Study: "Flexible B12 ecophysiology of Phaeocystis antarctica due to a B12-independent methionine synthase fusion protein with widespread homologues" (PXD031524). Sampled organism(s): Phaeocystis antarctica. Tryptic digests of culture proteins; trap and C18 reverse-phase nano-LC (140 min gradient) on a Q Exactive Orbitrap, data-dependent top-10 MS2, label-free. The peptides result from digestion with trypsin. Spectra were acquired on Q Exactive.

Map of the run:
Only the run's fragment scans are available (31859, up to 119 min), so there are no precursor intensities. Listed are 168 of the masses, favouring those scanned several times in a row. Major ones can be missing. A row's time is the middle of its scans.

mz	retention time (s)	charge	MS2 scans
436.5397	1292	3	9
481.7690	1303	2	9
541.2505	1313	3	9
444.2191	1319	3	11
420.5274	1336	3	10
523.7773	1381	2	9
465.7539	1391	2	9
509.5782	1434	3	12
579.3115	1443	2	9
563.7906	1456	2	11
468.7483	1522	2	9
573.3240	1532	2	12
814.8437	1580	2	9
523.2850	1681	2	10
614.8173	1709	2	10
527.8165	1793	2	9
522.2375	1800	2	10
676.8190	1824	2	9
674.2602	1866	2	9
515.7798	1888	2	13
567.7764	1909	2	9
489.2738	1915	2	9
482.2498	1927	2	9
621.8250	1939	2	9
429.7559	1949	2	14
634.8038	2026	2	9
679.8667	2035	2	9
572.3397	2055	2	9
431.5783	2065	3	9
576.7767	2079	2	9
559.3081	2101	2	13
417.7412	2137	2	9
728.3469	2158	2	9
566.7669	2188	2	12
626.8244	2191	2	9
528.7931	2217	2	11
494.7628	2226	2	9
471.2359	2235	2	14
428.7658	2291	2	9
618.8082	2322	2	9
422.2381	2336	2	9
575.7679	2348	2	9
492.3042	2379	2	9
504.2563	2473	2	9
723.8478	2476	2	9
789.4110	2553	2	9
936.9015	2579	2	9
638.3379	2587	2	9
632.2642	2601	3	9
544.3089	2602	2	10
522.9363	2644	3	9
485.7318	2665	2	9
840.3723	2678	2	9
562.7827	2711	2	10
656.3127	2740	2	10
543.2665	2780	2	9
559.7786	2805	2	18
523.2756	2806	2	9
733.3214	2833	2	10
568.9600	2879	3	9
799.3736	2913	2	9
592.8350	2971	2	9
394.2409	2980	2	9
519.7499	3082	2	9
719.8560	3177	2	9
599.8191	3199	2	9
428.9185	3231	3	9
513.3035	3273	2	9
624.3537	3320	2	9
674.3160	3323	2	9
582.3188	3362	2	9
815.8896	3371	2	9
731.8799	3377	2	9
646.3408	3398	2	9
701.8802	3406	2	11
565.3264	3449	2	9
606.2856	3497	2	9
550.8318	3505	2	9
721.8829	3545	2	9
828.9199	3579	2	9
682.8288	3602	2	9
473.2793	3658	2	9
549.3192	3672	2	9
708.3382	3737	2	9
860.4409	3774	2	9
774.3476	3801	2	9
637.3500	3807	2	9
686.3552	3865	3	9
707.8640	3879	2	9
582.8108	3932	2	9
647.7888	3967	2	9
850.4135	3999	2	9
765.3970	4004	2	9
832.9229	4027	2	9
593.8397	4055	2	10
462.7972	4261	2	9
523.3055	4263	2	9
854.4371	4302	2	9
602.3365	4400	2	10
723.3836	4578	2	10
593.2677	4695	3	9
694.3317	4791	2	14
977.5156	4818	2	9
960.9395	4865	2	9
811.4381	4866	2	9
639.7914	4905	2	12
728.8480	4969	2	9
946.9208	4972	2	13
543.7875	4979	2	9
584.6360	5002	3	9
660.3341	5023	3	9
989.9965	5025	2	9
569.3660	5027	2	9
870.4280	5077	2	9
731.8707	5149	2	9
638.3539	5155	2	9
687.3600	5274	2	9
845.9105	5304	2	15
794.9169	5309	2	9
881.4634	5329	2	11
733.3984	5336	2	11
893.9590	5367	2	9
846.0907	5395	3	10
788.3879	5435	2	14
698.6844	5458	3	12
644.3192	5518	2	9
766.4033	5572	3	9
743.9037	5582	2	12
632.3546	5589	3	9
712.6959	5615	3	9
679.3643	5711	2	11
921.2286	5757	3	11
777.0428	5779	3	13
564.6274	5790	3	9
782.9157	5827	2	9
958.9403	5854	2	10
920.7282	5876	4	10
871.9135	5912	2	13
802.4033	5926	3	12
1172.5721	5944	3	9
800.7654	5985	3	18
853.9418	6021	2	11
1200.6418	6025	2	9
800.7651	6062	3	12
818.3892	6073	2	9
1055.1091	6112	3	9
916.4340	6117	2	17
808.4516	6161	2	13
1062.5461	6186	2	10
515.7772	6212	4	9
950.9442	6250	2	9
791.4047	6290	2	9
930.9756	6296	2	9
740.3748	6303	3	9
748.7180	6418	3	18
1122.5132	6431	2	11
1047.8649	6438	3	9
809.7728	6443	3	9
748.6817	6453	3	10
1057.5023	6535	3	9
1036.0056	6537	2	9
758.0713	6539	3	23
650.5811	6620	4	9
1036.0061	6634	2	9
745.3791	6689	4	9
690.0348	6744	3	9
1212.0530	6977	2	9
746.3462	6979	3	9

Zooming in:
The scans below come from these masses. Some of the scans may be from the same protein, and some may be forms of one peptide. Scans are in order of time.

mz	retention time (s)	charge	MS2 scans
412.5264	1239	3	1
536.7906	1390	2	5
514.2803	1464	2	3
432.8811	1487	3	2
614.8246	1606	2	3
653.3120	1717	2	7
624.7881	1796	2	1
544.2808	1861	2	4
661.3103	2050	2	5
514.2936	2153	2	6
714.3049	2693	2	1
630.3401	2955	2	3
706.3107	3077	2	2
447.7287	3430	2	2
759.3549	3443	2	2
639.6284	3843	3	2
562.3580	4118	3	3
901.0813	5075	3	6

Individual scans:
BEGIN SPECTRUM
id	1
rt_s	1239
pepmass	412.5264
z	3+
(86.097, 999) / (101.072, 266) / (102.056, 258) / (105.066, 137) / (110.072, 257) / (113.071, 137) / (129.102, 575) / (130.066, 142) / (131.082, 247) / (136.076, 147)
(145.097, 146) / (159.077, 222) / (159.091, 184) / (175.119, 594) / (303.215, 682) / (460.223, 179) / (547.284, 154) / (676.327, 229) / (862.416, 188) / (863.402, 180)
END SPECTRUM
Best match: TGSQWEEDKR
Posterior probability: 99%
Source protein: Calponin-homology (CH) domain-containing protein (PANT1444_LOCUS3009, A0A7S0HBS6)
Annotation:
y1 +R: 175.119
y2 +K: 303.215
y4 +ED: 547.284
y5 +E: 676.327
b2 +TG: 159.077
a2: 131.082
imm Q: 101.072
imm E: 102.056
imm W: 159.091

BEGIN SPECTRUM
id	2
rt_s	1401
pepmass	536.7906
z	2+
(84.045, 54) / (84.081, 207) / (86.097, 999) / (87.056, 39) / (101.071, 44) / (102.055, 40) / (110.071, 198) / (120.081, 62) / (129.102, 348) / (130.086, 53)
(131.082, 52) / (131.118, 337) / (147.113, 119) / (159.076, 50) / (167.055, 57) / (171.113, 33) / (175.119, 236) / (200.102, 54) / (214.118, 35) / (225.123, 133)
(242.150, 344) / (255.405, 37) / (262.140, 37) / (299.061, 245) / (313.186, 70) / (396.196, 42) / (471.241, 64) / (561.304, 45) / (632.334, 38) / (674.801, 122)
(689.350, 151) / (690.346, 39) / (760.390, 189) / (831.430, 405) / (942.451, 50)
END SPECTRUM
Best match: LQAAGASAVER
Posterior probability: 99%
Source protein: Ubiquitin-like domain-containing protein (PANT1444_LOCUS358, A0A7S0H5B8)
Annotation:
y1 +R: 175.119
y5: 561.304
y6 +A: 632.334
y7 +G: 689.350
y8 +A: 760.390
y9 +A: 831.430
b2 +LQ: 242.150
b3 +A: 313.186
y10-NH3: 942.451
y10-H2O^2+: 471.241
b2-NH3: 225.123
internal AS-CO: 131.082
internal AS: 159.076
internal AV: 171.113
internal QA: 200.102
imm E-H2O: 84.045
imm L/I: 86.097
imm Q: 101.071
imm E: 102.055

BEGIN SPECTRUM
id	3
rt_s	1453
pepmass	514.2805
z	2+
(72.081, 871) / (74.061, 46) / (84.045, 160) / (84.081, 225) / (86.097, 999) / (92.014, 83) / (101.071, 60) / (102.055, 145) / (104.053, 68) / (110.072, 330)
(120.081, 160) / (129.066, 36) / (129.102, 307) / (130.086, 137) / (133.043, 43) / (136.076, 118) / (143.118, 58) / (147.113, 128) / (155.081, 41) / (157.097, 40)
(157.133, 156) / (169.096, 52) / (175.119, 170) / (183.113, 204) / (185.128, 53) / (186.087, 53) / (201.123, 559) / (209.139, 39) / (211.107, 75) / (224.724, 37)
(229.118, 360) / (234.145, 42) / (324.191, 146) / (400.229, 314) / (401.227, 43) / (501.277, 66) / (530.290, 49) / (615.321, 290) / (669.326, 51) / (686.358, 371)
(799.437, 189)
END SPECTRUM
Best match: EVLANTPAGR
Posterior probability: 99%
Source protein: Calponin-homology (CH) domain-containing protein (PANT1444_LOCUS3009, A0A7S0HBS6)
Annotation:
y1 +R: 175.119
y4 +PAG: 400.229
y5 +T: 501.277
y6 +N: 615.321
y7 +A: 686.358
y8 +L: 799.437
b2 +EV: 229.118
y7-NH3: 669.326
b2-H2O: 211.107
b3-H2O: 324.191
a1: 102.055
a2: 201.123
internal AG-CO: 101.071
internal AG: 129.066
internal LA-CO: 157.133
internal PA: 169.096
internal LA: 185.128
internal AN: 186.087
imm V: 72.081
imm T: 74.061
imm E-H2O: 84.045
imm L/I: 86.097

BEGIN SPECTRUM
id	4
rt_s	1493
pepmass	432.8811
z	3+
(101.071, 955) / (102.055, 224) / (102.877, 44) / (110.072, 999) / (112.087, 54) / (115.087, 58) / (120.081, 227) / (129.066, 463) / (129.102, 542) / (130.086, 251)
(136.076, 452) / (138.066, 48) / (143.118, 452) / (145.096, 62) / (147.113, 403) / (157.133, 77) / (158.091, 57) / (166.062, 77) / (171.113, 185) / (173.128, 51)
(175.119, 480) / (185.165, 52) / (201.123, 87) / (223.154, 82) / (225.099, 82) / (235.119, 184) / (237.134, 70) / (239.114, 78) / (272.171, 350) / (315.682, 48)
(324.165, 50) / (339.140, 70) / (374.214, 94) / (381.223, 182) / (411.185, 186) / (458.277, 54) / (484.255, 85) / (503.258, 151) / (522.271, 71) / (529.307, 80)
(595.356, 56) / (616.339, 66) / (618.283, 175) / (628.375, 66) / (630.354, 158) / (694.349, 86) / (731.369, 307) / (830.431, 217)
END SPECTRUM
Best match: GANSHVLDEAQR
Posterior probability: 99%
Source protein: CCT-beta (PANT1444_LOCUS19259, A0A7S0NE50)
Annotation:
y1 +R: 175.119
y3 +AQ: 374.214
y4 +E: 503.258
y5 +D: 618.283
y6 +L: 731.369
y7 +V: 830.431
y8^2+ +H: 484.255
b2 +GA: 129.066
y1-NH3: 158.091
b3-H2O: 225.099
a2: 101.071
internal HV: 237.134
internal SHV: 324.165
internal NSH: 339.140
imm E: 102.055
imm H: 110.072
imm R-NH3: 112.087

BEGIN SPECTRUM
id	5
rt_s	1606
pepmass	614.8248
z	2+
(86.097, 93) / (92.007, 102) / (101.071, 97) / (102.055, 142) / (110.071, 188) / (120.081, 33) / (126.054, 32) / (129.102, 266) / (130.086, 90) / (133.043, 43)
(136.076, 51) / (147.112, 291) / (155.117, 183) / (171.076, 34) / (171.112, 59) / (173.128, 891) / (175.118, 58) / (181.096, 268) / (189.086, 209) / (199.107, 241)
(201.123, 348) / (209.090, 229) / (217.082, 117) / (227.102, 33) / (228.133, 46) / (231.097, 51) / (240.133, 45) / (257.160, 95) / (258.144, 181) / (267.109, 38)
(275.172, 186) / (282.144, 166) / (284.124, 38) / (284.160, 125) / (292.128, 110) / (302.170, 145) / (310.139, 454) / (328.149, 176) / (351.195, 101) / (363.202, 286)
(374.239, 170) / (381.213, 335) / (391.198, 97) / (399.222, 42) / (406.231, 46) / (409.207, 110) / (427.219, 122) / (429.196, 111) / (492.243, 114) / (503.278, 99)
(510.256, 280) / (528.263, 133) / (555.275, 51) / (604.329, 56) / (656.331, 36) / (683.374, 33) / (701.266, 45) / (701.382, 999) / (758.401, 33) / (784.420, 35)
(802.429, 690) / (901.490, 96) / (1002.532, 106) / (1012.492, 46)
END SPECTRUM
Best match: EPTVTPTEVQK
Posterior probability: 99%
Source protein: EF-hand domain-containing protein (PANT1444_LOCUS1744, A0A7S0HCV4)
Annotation:
y1 +K: 147.112
y2 +Q: 275.172
y3 +V: 374.239
y4 +E: 503.278
y5 +T: 604.329
y6 +P: 701.382
y6^2+: 351.195
y7 +T: 802.429
y8 +V: 901.490
y9 +T: 1002.532
b2 +EP: 227.102
b3 +T: 328.149
b4 +V: 427.219
b5 +T: 528.263
y1-H2O: 129.102
y1-NH3: 130.086
y2-H2O: 257.160
y2-NH3: 258.144
y6-H2O: 683.374
y7-H2O: 784.420
b2-H2O: 209.090
b3-H2O: 310.139
b4-H2O: 409.207
b5-H2O: 510.256
a1: 102.055
a2: 199.107
a4: 399.222
internal TV-CO: 173.128
internal TV: 201.123
internal VQ: 228.133
internal TE: 231.097
internal TVT-H2O: 284.160
internal TVT: 302.170
internal TPTE: 429.196
internal PTEVQ: 555.275
imm Q: 101.071

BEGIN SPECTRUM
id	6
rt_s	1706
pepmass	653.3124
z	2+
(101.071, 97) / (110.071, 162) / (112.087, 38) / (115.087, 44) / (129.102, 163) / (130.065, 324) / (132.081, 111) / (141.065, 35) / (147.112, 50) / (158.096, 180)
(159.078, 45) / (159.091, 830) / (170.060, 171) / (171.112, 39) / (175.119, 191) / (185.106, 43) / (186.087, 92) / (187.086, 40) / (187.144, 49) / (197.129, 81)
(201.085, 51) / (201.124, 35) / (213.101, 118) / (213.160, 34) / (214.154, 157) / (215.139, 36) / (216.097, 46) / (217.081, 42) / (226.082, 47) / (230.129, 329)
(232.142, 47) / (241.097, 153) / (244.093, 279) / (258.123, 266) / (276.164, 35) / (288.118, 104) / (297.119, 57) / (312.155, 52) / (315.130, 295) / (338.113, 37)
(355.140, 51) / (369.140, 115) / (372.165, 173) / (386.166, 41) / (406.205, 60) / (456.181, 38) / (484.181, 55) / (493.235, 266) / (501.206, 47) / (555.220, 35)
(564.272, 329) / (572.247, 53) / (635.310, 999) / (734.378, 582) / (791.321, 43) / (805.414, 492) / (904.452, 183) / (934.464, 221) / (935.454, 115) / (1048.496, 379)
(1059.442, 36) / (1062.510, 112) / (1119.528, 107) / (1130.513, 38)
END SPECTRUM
Best match: WANEAVAASGSSR
Posterior probability: 99%
Source protein: Calponin-homology (CH) domain-containing protein (PANT1444_LOCUS3009, A0A7S0HBS6)
Annotation:
y1 +R: 175.119
y4 +GSS: 406.205
y5 +S: 493.235
y6 +A: 564.272
y7 +A: 635.310
y8 +V: 734.378
y9 +A: 805.414
y10 +E: 934.464
y11 +N: 1048.496
y12 +A: 1119.528
b2 +WA: 258.123
b3 +N: 372.165
b4 +E: 501.206
b5 +A: 572.247
b3-NH3: 355.140
b4-NH3: 484.181
b5-NH3: 555.220
a2: 230.129
internal AV: 171.112
internal AN: 186.087
internal EA: 201.085
internal ASG: 216.097
internal NE-H2O: 226.082
internal NE: 244.093
internal ANE-H2O: 297.119
internal ANE: 315.130
internal ANEA: 386.166
imm R-NH3: 112.087
imm W: 159.091

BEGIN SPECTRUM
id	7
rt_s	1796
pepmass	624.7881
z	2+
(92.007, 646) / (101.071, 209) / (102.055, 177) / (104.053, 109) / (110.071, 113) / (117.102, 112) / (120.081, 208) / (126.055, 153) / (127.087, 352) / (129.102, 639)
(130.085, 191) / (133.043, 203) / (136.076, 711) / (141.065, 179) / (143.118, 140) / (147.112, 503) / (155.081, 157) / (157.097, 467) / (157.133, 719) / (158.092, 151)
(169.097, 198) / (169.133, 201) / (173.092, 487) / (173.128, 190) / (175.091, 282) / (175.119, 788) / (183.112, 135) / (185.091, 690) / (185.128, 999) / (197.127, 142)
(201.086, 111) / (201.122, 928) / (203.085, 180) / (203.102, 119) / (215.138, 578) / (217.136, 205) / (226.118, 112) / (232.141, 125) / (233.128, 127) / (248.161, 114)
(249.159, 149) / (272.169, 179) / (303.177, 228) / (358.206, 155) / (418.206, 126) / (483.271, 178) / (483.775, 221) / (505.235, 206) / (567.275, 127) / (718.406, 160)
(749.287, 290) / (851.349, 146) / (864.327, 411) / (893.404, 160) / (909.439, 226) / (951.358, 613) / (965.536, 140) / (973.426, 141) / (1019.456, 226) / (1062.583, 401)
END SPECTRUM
Best match: LALSDDESDAGR
Posterior probability: 99%
Source protein: Calponin-homology (CH) domain-containing protein (PANT1444_LOCUS3009, A0A7S0HBS6)
Annotation:
y1 +R: 175.119
y2 +G: 232.141
y3 +A: 303.177
y4 +D: 418.206
y5 +S: 505.235
y8 +DDE: 864.327
y9 +S: 951.358
b2 +LA: 185.128
y1-NH3: 158.092
a2: 157.133
imm E: 102.055

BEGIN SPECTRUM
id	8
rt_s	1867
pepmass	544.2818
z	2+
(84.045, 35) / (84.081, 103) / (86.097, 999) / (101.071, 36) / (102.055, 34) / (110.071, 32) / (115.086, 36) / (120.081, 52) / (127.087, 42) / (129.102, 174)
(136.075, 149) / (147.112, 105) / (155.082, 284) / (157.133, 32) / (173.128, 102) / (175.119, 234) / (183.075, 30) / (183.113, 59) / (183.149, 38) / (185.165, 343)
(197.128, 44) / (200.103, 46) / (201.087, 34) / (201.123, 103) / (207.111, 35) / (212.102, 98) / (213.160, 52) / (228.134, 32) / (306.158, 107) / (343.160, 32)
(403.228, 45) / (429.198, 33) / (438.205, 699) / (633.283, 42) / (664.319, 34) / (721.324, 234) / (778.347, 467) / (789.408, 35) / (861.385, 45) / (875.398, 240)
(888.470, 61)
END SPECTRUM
Best match: VLPGGGATEMR
Posterior probability: 99%
Source protein: CCT-beta (PANT1444_LOCUS19259, A0A7S0NE50)
Annotation:
y1 +R: 175.119
y2 +M: 306.158
y6: 664.319
y7 +G: 721.324
y8 +G: 778.347
y9 +P: 875.398
y9^2+: 438.205
b2 +VL: 213.160
y9-H2O^2+: 429.198
a2: 185.165
internal PG-CO: 127.087
internal PG: 155.082
internal PGG: 212.102
imm E-H2O: 84.045
imm L/I: 86.097
imm E: 102.055

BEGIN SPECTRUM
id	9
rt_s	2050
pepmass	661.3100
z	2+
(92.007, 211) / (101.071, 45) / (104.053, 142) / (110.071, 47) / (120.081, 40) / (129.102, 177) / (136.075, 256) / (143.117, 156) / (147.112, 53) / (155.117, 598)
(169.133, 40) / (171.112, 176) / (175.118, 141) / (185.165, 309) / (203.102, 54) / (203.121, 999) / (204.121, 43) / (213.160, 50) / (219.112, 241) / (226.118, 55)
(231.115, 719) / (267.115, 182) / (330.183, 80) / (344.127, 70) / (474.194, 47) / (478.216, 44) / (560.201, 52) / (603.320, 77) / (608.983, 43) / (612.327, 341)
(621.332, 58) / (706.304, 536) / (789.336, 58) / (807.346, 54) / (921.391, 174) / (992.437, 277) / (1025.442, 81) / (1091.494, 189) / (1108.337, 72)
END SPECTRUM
Best match: VMVANTPMDTDK
Posterior probability: 99%
Source protein: CCT-beta (PANT1444_LOCUS19259, A0A7S0NE50)
Annotation:
y1 +K: 147.112
y4 +DTD: 478.216
y6 +PM: 706.304
y7 +T: 807.346
y8 +N: 921.391
y9 +A: 992.437
y10 +V: 1091.494
b2 +VM: 231.115
b3 +V: 330.183
y1-H2O: 129.102
y7-H2O: 789.336
a2: 203.121
internal VA-CO: 143.117
internal VA: 171.112
internal PMD: 344.127
internal PMDTD: 560.201
imm M: 104.053

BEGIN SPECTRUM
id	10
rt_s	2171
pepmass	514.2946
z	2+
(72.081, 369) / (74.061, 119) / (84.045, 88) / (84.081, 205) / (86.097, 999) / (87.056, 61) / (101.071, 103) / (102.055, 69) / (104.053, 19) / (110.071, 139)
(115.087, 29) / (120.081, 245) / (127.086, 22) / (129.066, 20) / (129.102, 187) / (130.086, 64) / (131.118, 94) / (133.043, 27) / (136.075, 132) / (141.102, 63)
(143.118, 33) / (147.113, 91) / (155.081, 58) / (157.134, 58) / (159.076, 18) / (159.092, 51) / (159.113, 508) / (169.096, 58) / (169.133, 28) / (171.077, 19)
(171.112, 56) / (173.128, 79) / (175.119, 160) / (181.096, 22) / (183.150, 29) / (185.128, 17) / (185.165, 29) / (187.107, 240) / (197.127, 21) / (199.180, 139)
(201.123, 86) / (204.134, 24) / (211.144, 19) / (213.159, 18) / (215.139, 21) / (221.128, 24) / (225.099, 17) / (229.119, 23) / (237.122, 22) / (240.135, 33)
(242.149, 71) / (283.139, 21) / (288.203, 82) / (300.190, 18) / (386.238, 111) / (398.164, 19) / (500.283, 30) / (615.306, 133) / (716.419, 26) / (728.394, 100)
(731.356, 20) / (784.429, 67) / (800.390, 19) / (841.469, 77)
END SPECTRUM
Best match: SVLIDNPAAK
Posterior probability: 99%
Source protein: CCT-beta (PANT1444_LOCUS19259, A0A7S0NE50)
Annotation:
y1 +K: 147.113
y4 +PAA: 386.238
y5 +N: 500.283
y6 +D: 615.306
y7 +I: 728.394
y8 +L: 841.469
b2 +SV: 187.107
b3 +L: 300.190
y1-H2O: 129.102
y1-NH3: 130.086
y2-NH3: 201.123
b2-H2O: 169.096
a2: 159.113
internal VL-CO: 185.165
internal VL: 213.159
internal ID: 229.119
internal PAA: 240.135
internal NPA: 283.139
internal DNPA: 398.164
imm V: 72.081
imm K-NH3: 84.081
imm L/I: 86.097
imm N: 87.056

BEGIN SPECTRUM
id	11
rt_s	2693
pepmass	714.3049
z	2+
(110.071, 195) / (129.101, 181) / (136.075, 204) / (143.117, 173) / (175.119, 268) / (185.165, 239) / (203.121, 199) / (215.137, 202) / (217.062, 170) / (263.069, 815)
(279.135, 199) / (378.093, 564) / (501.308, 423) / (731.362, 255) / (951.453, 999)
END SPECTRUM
Best match: M[+15.9949]DDVGYDDIGGVR
Posterior probability: 90%
Source protein: Vesicle-fusing ATPase (PANT1444_LOCUS8170, A0A7S0HIX5)
Annotation:
y1 +R: 175.119
y5: 501.308
y7 +DD: 731.362
y9 +GY: 951.453
b2 +M[+15.9949]D: 263.069
b3 +D: 378.093
imm Y: 136.075

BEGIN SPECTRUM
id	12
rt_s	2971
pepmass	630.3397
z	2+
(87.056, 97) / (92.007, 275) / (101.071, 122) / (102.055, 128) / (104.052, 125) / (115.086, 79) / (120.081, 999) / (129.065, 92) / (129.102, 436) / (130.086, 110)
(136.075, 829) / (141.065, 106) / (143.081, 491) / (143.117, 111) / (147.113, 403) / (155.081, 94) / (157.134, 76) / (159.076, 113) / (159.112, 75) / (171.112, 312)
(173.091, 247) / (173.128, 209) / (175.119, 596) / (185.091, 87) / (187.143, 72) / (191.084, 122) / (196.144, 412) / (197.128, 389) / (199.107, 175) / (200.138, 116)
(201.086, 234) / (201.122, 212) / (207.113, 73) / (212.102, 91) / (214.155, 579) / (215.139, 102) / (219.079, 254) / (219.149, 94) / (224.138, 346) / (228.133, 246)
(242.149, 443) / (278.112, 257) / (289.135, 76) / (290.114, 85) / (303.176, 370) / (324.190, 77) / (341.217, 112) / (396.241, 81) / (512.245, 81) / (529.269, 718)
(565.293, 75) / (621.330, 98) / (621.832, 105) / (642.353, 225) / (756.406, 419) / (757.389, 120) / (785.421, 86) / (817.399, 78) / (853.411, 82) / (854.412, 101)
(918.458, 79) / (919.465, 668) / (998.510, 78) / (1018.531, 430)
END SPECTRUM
Best match: QLVYNLPEQR
Posterior probability: 99%
Source protein: CCT-beta (PANT1444_LOCUS19259, A0A7S0NE50)
Annotation:
y1 +R: 175.119
y2 +Q: 303.176
y4 +PE: 529.269
y5 +L: 642.353
y6 +N: 756.406
y7 +Y: 919.465
y8 +V: 1018.531
b2 +QL: 242.149
b3 +V: 341.217
y4-NH3: 512.245
b2-H2O: 224.138
b3-NH3: 324.190
a1: 101.071
a2: 214.155
prec-H2O^2+: 621.330
prec-NH3^2+: 621.832
internal NL-CO: 200.138
internal NL: 228.133
internal YN: 278.112
imm N: 87.056
imm E: 102.055
imm Y: 136.075

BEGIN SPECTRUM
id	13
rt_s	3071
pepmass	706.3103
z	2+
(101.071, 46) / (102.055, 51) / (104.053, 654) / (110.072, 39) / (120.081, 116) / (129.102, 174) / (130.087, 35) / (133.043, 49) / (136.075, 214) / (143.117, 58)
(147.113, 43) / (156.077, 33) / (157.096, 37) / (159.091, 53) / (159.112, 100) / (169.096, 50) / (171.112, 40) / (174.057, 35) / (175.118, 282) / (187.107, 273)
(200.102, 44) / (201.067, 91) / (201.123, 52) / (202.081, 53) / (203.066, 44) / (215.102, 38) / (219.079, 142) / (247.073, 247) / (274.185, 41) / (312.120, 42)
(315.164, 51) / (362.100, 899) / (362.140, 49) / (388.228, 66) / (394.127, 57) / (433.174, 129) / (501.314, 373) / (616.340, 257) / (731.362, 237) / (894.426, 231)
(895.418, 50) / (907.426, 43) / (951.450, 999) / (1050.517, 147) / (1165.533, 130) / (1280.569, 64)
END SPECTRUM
Relative to scan 11, the neutral mass is about 15.99 Da lighter. Shared peaks include scan 11's y1, y5, y7 and y9. Shifted by that mass: scan 11's b2 to 247.073, b3 to 362.100.
Best match: MDDVGYDDIGGVR
Posterior probability: 99%
Source protein: Vesicle-fusing ATPase (PANT1444_LOCUS8170, A0A7S0HIX5)
Annotation:
y1 +R: 175.118
y2 +V: 274.185
y4 +GG: 388.228
y5 +I: 501.314
y6 +D: 616.340
y7 +D: 731.362
y8 +Y: 894.426
y9 +G: 951.450
y10 +V: 1050.517
y11 +D: 1165.533
y12 +D: 1280.569
b2 +MD: 247.073
b3 +D: 362.100
a2: 219.079
internal VG-CO: 129.102
internal IG-CO: 143.117
internal VG: 157.096
internal IG: 171.112
internal DV-CO: 187.107
internal DV: 215.102
imm M: 104.053
imm Y: 136.075

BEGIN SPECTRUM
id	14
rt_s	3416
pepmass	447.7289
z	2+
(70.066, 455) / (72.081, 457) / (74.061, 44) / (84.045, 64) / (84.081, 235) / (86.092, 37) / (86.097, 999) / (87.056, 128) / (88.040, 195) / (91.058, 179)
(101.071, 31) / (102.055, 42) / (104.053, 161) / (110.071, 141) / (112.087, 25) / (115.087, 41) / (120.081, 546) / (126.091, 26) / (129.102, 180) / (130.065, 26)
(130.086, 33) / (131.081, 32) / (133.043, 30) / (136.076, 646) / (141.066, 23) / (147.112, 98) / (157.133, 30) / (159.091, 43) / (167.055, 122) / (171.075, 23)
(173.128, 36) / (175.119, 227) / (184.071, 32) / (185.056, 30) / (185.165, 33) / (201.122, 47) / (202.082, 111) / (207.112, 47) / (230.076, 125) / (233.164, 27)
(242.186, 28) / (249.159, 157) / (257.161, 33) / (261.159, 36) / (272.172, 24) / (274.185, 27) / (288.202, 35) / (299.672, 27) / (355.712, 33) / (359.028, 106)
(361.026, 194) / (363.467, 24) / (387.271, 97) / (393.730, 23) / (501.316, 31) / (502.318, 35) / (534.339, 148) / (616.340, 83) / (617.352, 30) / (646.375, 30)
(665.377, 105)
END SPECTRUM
Best match: NDMFLVR
Posterior probability: 98%
Source protein: Vesicle-fusing ATPase (PANT1444_LOCUS8170, A0A7S0HIX5)
Annotation:
y1 +R: 175.119
y2 +V: 274.185
y3 +L: 387.271
y4 +F: 534.339
y5 +M: 665.377
b2 +ND: 230.076
y2-NH3: 257.161
a1: 87.056
a2: 202.082
internal FL-CO: 233.164
internal FL: 261.159
imm V: 72.081
imm L/I: 86.097
imm D: 88.040
imm M: 104.053
imm R-NH3: 112.087
imm F: 120.081

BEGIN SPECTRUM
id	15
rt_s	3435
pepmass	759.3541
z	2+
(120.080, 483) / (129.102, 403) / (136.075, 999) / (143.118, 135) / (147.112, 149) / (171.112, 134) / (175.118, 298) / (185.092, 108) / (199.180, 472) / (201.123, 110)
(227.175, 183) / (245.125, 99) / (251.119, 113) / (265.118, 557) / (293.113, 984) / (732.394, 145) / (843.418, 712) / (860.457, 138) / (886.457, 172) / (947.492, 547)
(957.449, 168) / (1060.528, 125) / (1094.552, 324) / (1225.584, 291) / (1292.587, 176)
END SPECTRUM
Best match: YEMFSQTLQQSR
Posterior probability: 99%
Source protein: Vesicle-fusing ATPase (PANT1444_LOCUS8170, A0A7S0HIX5)
Annotation:
y1 +R: 175.118
y6: 732.394
y7 +Q: 860.457
y8 +S: 947.492
y9 +F: 1094.552
y10 +M: 1225.584
b2 +YE: 293.113
y2-NH3: 245.125
y7-NH3: 843.418
a2: 265.118
imm F: 120.080
imm Y: 136.075

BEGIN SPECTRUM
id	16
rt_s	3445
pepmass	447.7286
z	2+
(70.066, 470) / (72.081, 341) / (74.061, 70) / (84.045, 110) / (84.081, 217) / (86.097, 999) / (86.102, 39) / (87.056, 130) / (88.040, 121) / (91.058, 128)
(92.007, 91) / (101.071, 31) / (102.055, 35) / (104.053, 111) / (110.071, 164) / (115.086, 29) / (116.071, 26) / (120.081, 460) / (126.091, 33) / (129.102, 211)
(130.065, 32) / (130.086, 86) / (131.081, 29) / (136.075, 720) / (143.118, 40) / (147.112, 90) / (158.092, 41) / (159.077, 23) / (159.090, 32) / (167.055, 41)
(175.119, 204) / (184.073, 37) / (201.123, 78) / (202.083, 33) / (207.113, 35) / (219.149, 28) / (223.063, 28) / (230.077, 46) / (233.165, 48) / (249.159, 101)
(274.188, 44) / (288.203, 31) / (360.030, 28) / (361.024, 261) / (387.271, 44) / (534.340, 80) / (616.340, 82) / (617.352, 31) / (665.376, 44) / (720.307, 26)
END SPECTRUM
Same precursor as scan 14 and at about the same time. Shared peaks include scan 14's b2, y1, y2, y3, y4 and y5.
Best match: NDMFLVR
Posterior probability: 99%
Source protein: Vesicle-fusing ATPase (PANT1444_LOCUS8170, A0A7S0HIX5)
Annotation:
y1 +R: 175.119
y2 +V: 274.188
y3 +L: 387.271
y4 +F: 534.340
y5 +M: 665.376
b2 +ND: 230.077
y1-NH3: 158.092
a1: 87.056
a2: 202.083
imm V: 72.081
imm L/I: 86.097
imm D: 88.040
imm M: 104.053
imm F: 120.081

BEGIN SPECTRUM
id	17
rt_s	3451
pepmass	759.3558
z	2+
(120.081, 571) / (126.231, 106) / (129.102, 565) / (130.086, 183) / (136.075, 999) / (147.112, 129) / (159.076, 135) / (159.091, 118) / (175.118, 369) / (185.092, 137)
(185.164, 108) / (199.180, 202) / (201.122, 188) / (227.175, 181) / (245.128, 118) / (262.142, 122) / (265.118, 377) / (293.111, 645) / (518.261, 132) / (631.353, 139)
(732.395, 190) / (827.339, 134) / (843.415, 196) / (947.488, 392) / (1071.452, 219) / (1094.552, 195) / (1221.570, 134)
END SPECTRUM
Same precursor as scan 15 and at about the same time. The peaks in common include scan 15's b2, y1, y6, y8 and y9.
Best match: YEMFSQTLQQSR
Posterior probability: 99%
Source protein: Vesicle-fusing ATPase (PANT1444_LOCUS8170, A0A7S0HIX5)
Annotation:
y1 +R: 175.118
y4 +QQS: 518.261
y5 +L: 631.353
y6 +T: 732.395
y8 +SQ: 947.488
y9 +F: 1094.552
b2 +YE: 293.111
y2-NH3: 245.128
y7-NH3: 843.415
a2: 265.118
imm F: 120.081
imm Y: 136.075

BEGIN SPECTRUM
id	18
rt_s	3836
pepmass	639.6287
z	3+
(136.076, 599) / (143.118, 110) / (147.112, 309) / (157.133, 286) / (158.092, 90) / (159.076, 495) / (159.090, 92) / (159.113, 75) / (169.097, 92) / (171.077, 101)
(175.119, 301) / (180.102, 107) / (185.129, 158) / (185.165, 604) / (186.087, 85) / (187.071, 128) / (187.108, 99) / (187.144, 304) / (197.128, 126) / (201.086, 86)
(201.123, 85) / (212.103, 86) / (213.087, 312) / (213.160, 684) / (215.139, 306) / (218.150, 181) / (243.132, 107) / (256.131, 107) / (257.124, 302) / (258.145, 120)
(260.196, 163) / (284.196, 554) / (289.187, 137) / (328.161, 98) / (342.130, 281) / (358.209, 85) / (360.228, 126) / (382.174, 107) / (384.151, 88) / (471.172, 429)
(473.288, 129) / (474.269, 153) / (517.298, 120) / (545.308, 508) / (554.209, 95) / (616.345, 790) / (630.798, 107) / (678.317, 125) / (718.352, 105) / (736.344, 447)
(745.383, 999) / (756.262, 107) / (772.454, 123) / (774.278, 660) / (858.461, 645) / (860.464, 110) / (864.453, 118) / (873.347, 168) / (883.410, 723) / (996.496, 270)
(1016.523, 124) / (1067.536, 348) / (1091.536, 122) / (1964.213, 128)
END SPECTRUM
Best match: DAPDEETSDVLEAANAAAK
Posterior probability: 99%
Source protein: K Homology domain-containing protein (PANT1444_LOCUS6999, A0A7S0EE98)
Annotation:
y1 +K: 147.112
y2 +A: 218.150
y3 +A: 289.187
y4 +A: 360.228
y5 +N: 474.269
y6 +A: 545.308
y7 +A: 616.345
y8 +E: 745.383
y9 +L: 858.461
b2 +DA: 187.071
y2-NH3: 201.123
a2: 159.076
a3: 256.131
internal AAN: 257.124
internal AANA: 328.161
internal PDE: 342.130
internal PDEE: 471.172

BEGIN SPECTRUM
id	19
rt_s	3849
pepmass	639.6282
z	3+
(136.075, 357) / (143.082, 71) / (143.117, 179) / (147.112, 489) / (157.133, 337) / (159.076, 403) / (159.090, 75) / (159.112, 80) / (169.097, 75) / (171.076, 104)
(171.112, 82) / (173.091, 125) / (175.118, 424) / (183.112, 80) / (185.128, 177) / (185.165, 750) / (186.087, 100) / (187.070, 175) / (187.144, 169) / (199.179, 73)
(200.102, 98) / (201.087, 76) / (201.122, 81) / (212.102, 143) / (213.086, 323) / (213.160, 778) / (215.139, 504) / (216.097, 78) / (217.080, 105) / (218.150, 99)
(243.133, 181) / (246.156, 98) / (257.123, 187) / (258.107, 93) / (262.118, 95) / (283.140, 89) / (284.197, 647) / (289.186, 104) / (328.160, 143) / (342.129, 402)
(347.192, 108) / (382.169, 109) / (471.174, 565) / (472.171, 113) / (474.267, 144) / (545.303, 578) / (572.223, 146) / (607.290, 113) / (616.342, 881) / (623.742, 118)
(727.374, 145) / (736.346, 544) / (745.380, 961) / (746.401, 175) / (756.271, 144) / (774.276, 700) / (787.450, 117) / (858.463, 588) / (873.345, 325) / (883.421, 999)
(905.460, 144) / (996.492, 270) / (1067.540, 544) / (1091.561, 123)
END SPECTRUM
Same precursor as scan 18 and at about the same time. Shared peaks include that scan's y1, y2, y3, y5, y6, y7, y8 and y9.
Best match: DAPDEETSDVLEAANAAAK
Posterior probability: 99%
Source protein: K Homology domain-containing protein (PANT1444_LOCUS6999, A0A7S0EE98)
Annotation:
y1 +K: 147.112
y2 +A: 218.150
y3 +A: 289.186
y5 +NA: 474.267
y6 +A: 545.303
y7 +A: 616.342
y8 +E: 745.380
y9 +L: 858.463
b2 +DA: 187.070
y2-NH3: 201.122
y8-H2O: 727.374
a2: 159.076
internal AAN: 257.123
internal AANA: 328.160
internal PDE: 342.129
internal PDEE: 471.174

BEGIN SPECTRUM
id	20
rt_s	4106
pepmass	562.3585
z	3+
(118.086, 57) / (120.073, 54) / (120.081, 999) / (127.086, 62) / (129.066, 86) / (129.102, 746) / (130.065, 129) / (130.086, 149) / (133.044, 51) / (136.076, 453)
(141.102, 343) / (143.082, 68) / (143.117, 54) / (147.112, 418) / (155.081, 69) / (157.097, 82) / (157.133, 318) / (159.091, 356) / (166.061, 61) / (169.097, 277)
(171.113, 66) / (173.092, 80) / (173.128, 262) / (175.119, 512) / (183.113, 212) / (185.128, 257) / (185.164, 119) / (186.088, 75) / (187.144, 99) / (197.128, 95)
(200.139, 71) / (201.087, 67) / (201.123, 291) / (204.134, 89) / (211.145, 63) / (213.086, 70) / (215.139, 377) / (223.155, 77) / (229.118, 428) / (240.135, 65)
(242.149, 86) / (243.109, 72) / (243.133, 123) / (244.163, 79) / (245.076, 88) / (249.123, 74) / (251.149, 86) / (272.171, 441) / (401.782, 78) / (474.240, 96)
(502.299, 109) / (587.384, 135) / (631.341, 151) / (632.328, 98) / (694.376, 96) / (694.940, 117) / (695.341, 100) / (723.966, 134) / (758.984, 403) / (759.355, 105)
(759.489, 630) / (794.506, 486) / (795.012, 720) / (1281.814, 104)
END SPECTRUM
Best match: no peptide assigned

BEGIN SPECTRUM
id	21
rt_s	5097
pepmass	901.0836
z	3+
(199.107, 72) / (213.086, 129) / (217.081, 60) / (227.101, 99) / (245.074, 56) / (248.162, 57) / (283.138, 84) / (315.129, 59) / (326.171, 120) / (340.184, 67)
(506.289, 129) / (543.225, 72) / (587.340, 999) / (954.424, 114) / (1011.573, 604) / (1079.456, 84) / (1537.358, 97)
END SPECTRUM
Best match: TANAEANPNAMETDEMPDLVPEITK
Posterior probability: 60%
Source protein: Vesicle-fusing ATPase (PANT1444_LOCUS8170, A0A7S0HIX5), if the peptide is right
Annotation:
y2 +TK: 248.162
y5 +PEI: 587.340
y9: 1011.573
y9^2+: 506.289
b10: 954.424
internal PE-CO: 199.107
internal PD: 213.086
internal TD: 217.081
internal PE: 227.101
internal DE: 245.074
internal ANP: 283.138
internal NAE: 315.129
internal PDL: 326.171
internal PEI: 340.184
internal PNAME: 543.225

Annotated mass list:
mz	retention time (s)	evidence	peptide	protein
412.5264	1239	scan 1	TGSQWEEDKR	Calponin-homology (CH) domain-containing protein (A0A7S0HBS6)
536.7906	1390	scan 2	LQAAGASAVER	Ubiquitin-like domain-containing protein (A0A7S0H5B8)
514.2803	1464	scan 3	EVLANTPAGR	Calponin-homology (CH) domain-containing protein (A0A7S0HBS6)
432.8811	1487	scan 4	GANSHVLDEAQR	CCT-beta (A0A7S0NE50)
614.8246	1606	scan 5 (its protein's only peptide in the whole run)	EPTVTPTEVQK	EF-hand domain-containing protein (A0A7S0HCV4) (rests on one peptide)
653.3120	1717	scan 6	WANEAVAASGSSR	Calponin-homology (CH) domain-containing protein (A0A7S0HBS6)
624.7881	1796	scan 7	LALSDDESDAGR	Calponin-homology (CH) domain-containing protein (A0A7S0HBS6)
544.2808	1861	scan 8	VLPGGGATEMR	CCT-beta (A0A7S0NE50)
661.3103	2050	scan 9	VMVANTPMDTDK	CCT-beta (A0A7S0NE50)
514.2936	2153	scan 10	SVLIDNPAAK	CCT-beta (A0A7S0NE50)
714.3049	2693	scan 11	M[+15.9949]DDVGYDDIGGVR	Vesicle-fusing ATPase (A0A7S0HIX5)
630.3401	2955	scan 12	QLVYNLPEQR	CCT-beta (A0A7S0NE50)
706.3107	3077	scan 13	MDDVGYDDIGGVR	Vesicle-fusing ATPase (A0A7S0HIX5)
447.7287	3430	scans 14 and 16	NDMFLVR	Vesicle-fusing ATPase (A0A7S0HIX5)
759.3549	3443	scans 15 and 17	YEMFSQTLQQSR	Vesicle-fusing ATPase (A0A7S0HIX5)
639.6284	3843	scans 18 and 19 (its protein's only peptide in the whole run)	DAPDEETSDVLEAANAAAK	K Homology domain-containing protein (A0A7S0EE98) (rests on one peptide)
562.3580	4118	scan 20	unknown	-
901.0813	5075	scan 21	TANAEANPNAMETDEMPDLVPEITK (uncertain)	Vesicle-fusing ATPase (A0A7S0HIX5), if the peptide is right

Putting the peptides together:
- Scans 1, 3, 6 and 7: 4 peptides of Calponin-homology (CH) domain-containing protein (PANT1444_LOCUS3009, A0A7S0HBS6). These scans cover residues 7-19, 50-69 and 116-127 of its 132 residues.
- Scans 4, 8, 9, 10 and 12: 5 peptides of CCT-beta (PANT1444_LOCUS19259, A0A7S0NE50). These scans cover residues 73-82, 238-249, 295-304, 378-389 and 407-417 of its 532 residues.
- Scans 11, 13, 14, 15, 16 and 17: 3 peptides of Vesicle-fusing ATPase (PANT1444_LOCUS8170, A0A7S0HIX5). These scans cover residues 143-149, 191-203 and 752-763 of its 808 residues. Scan 21 may belong here too.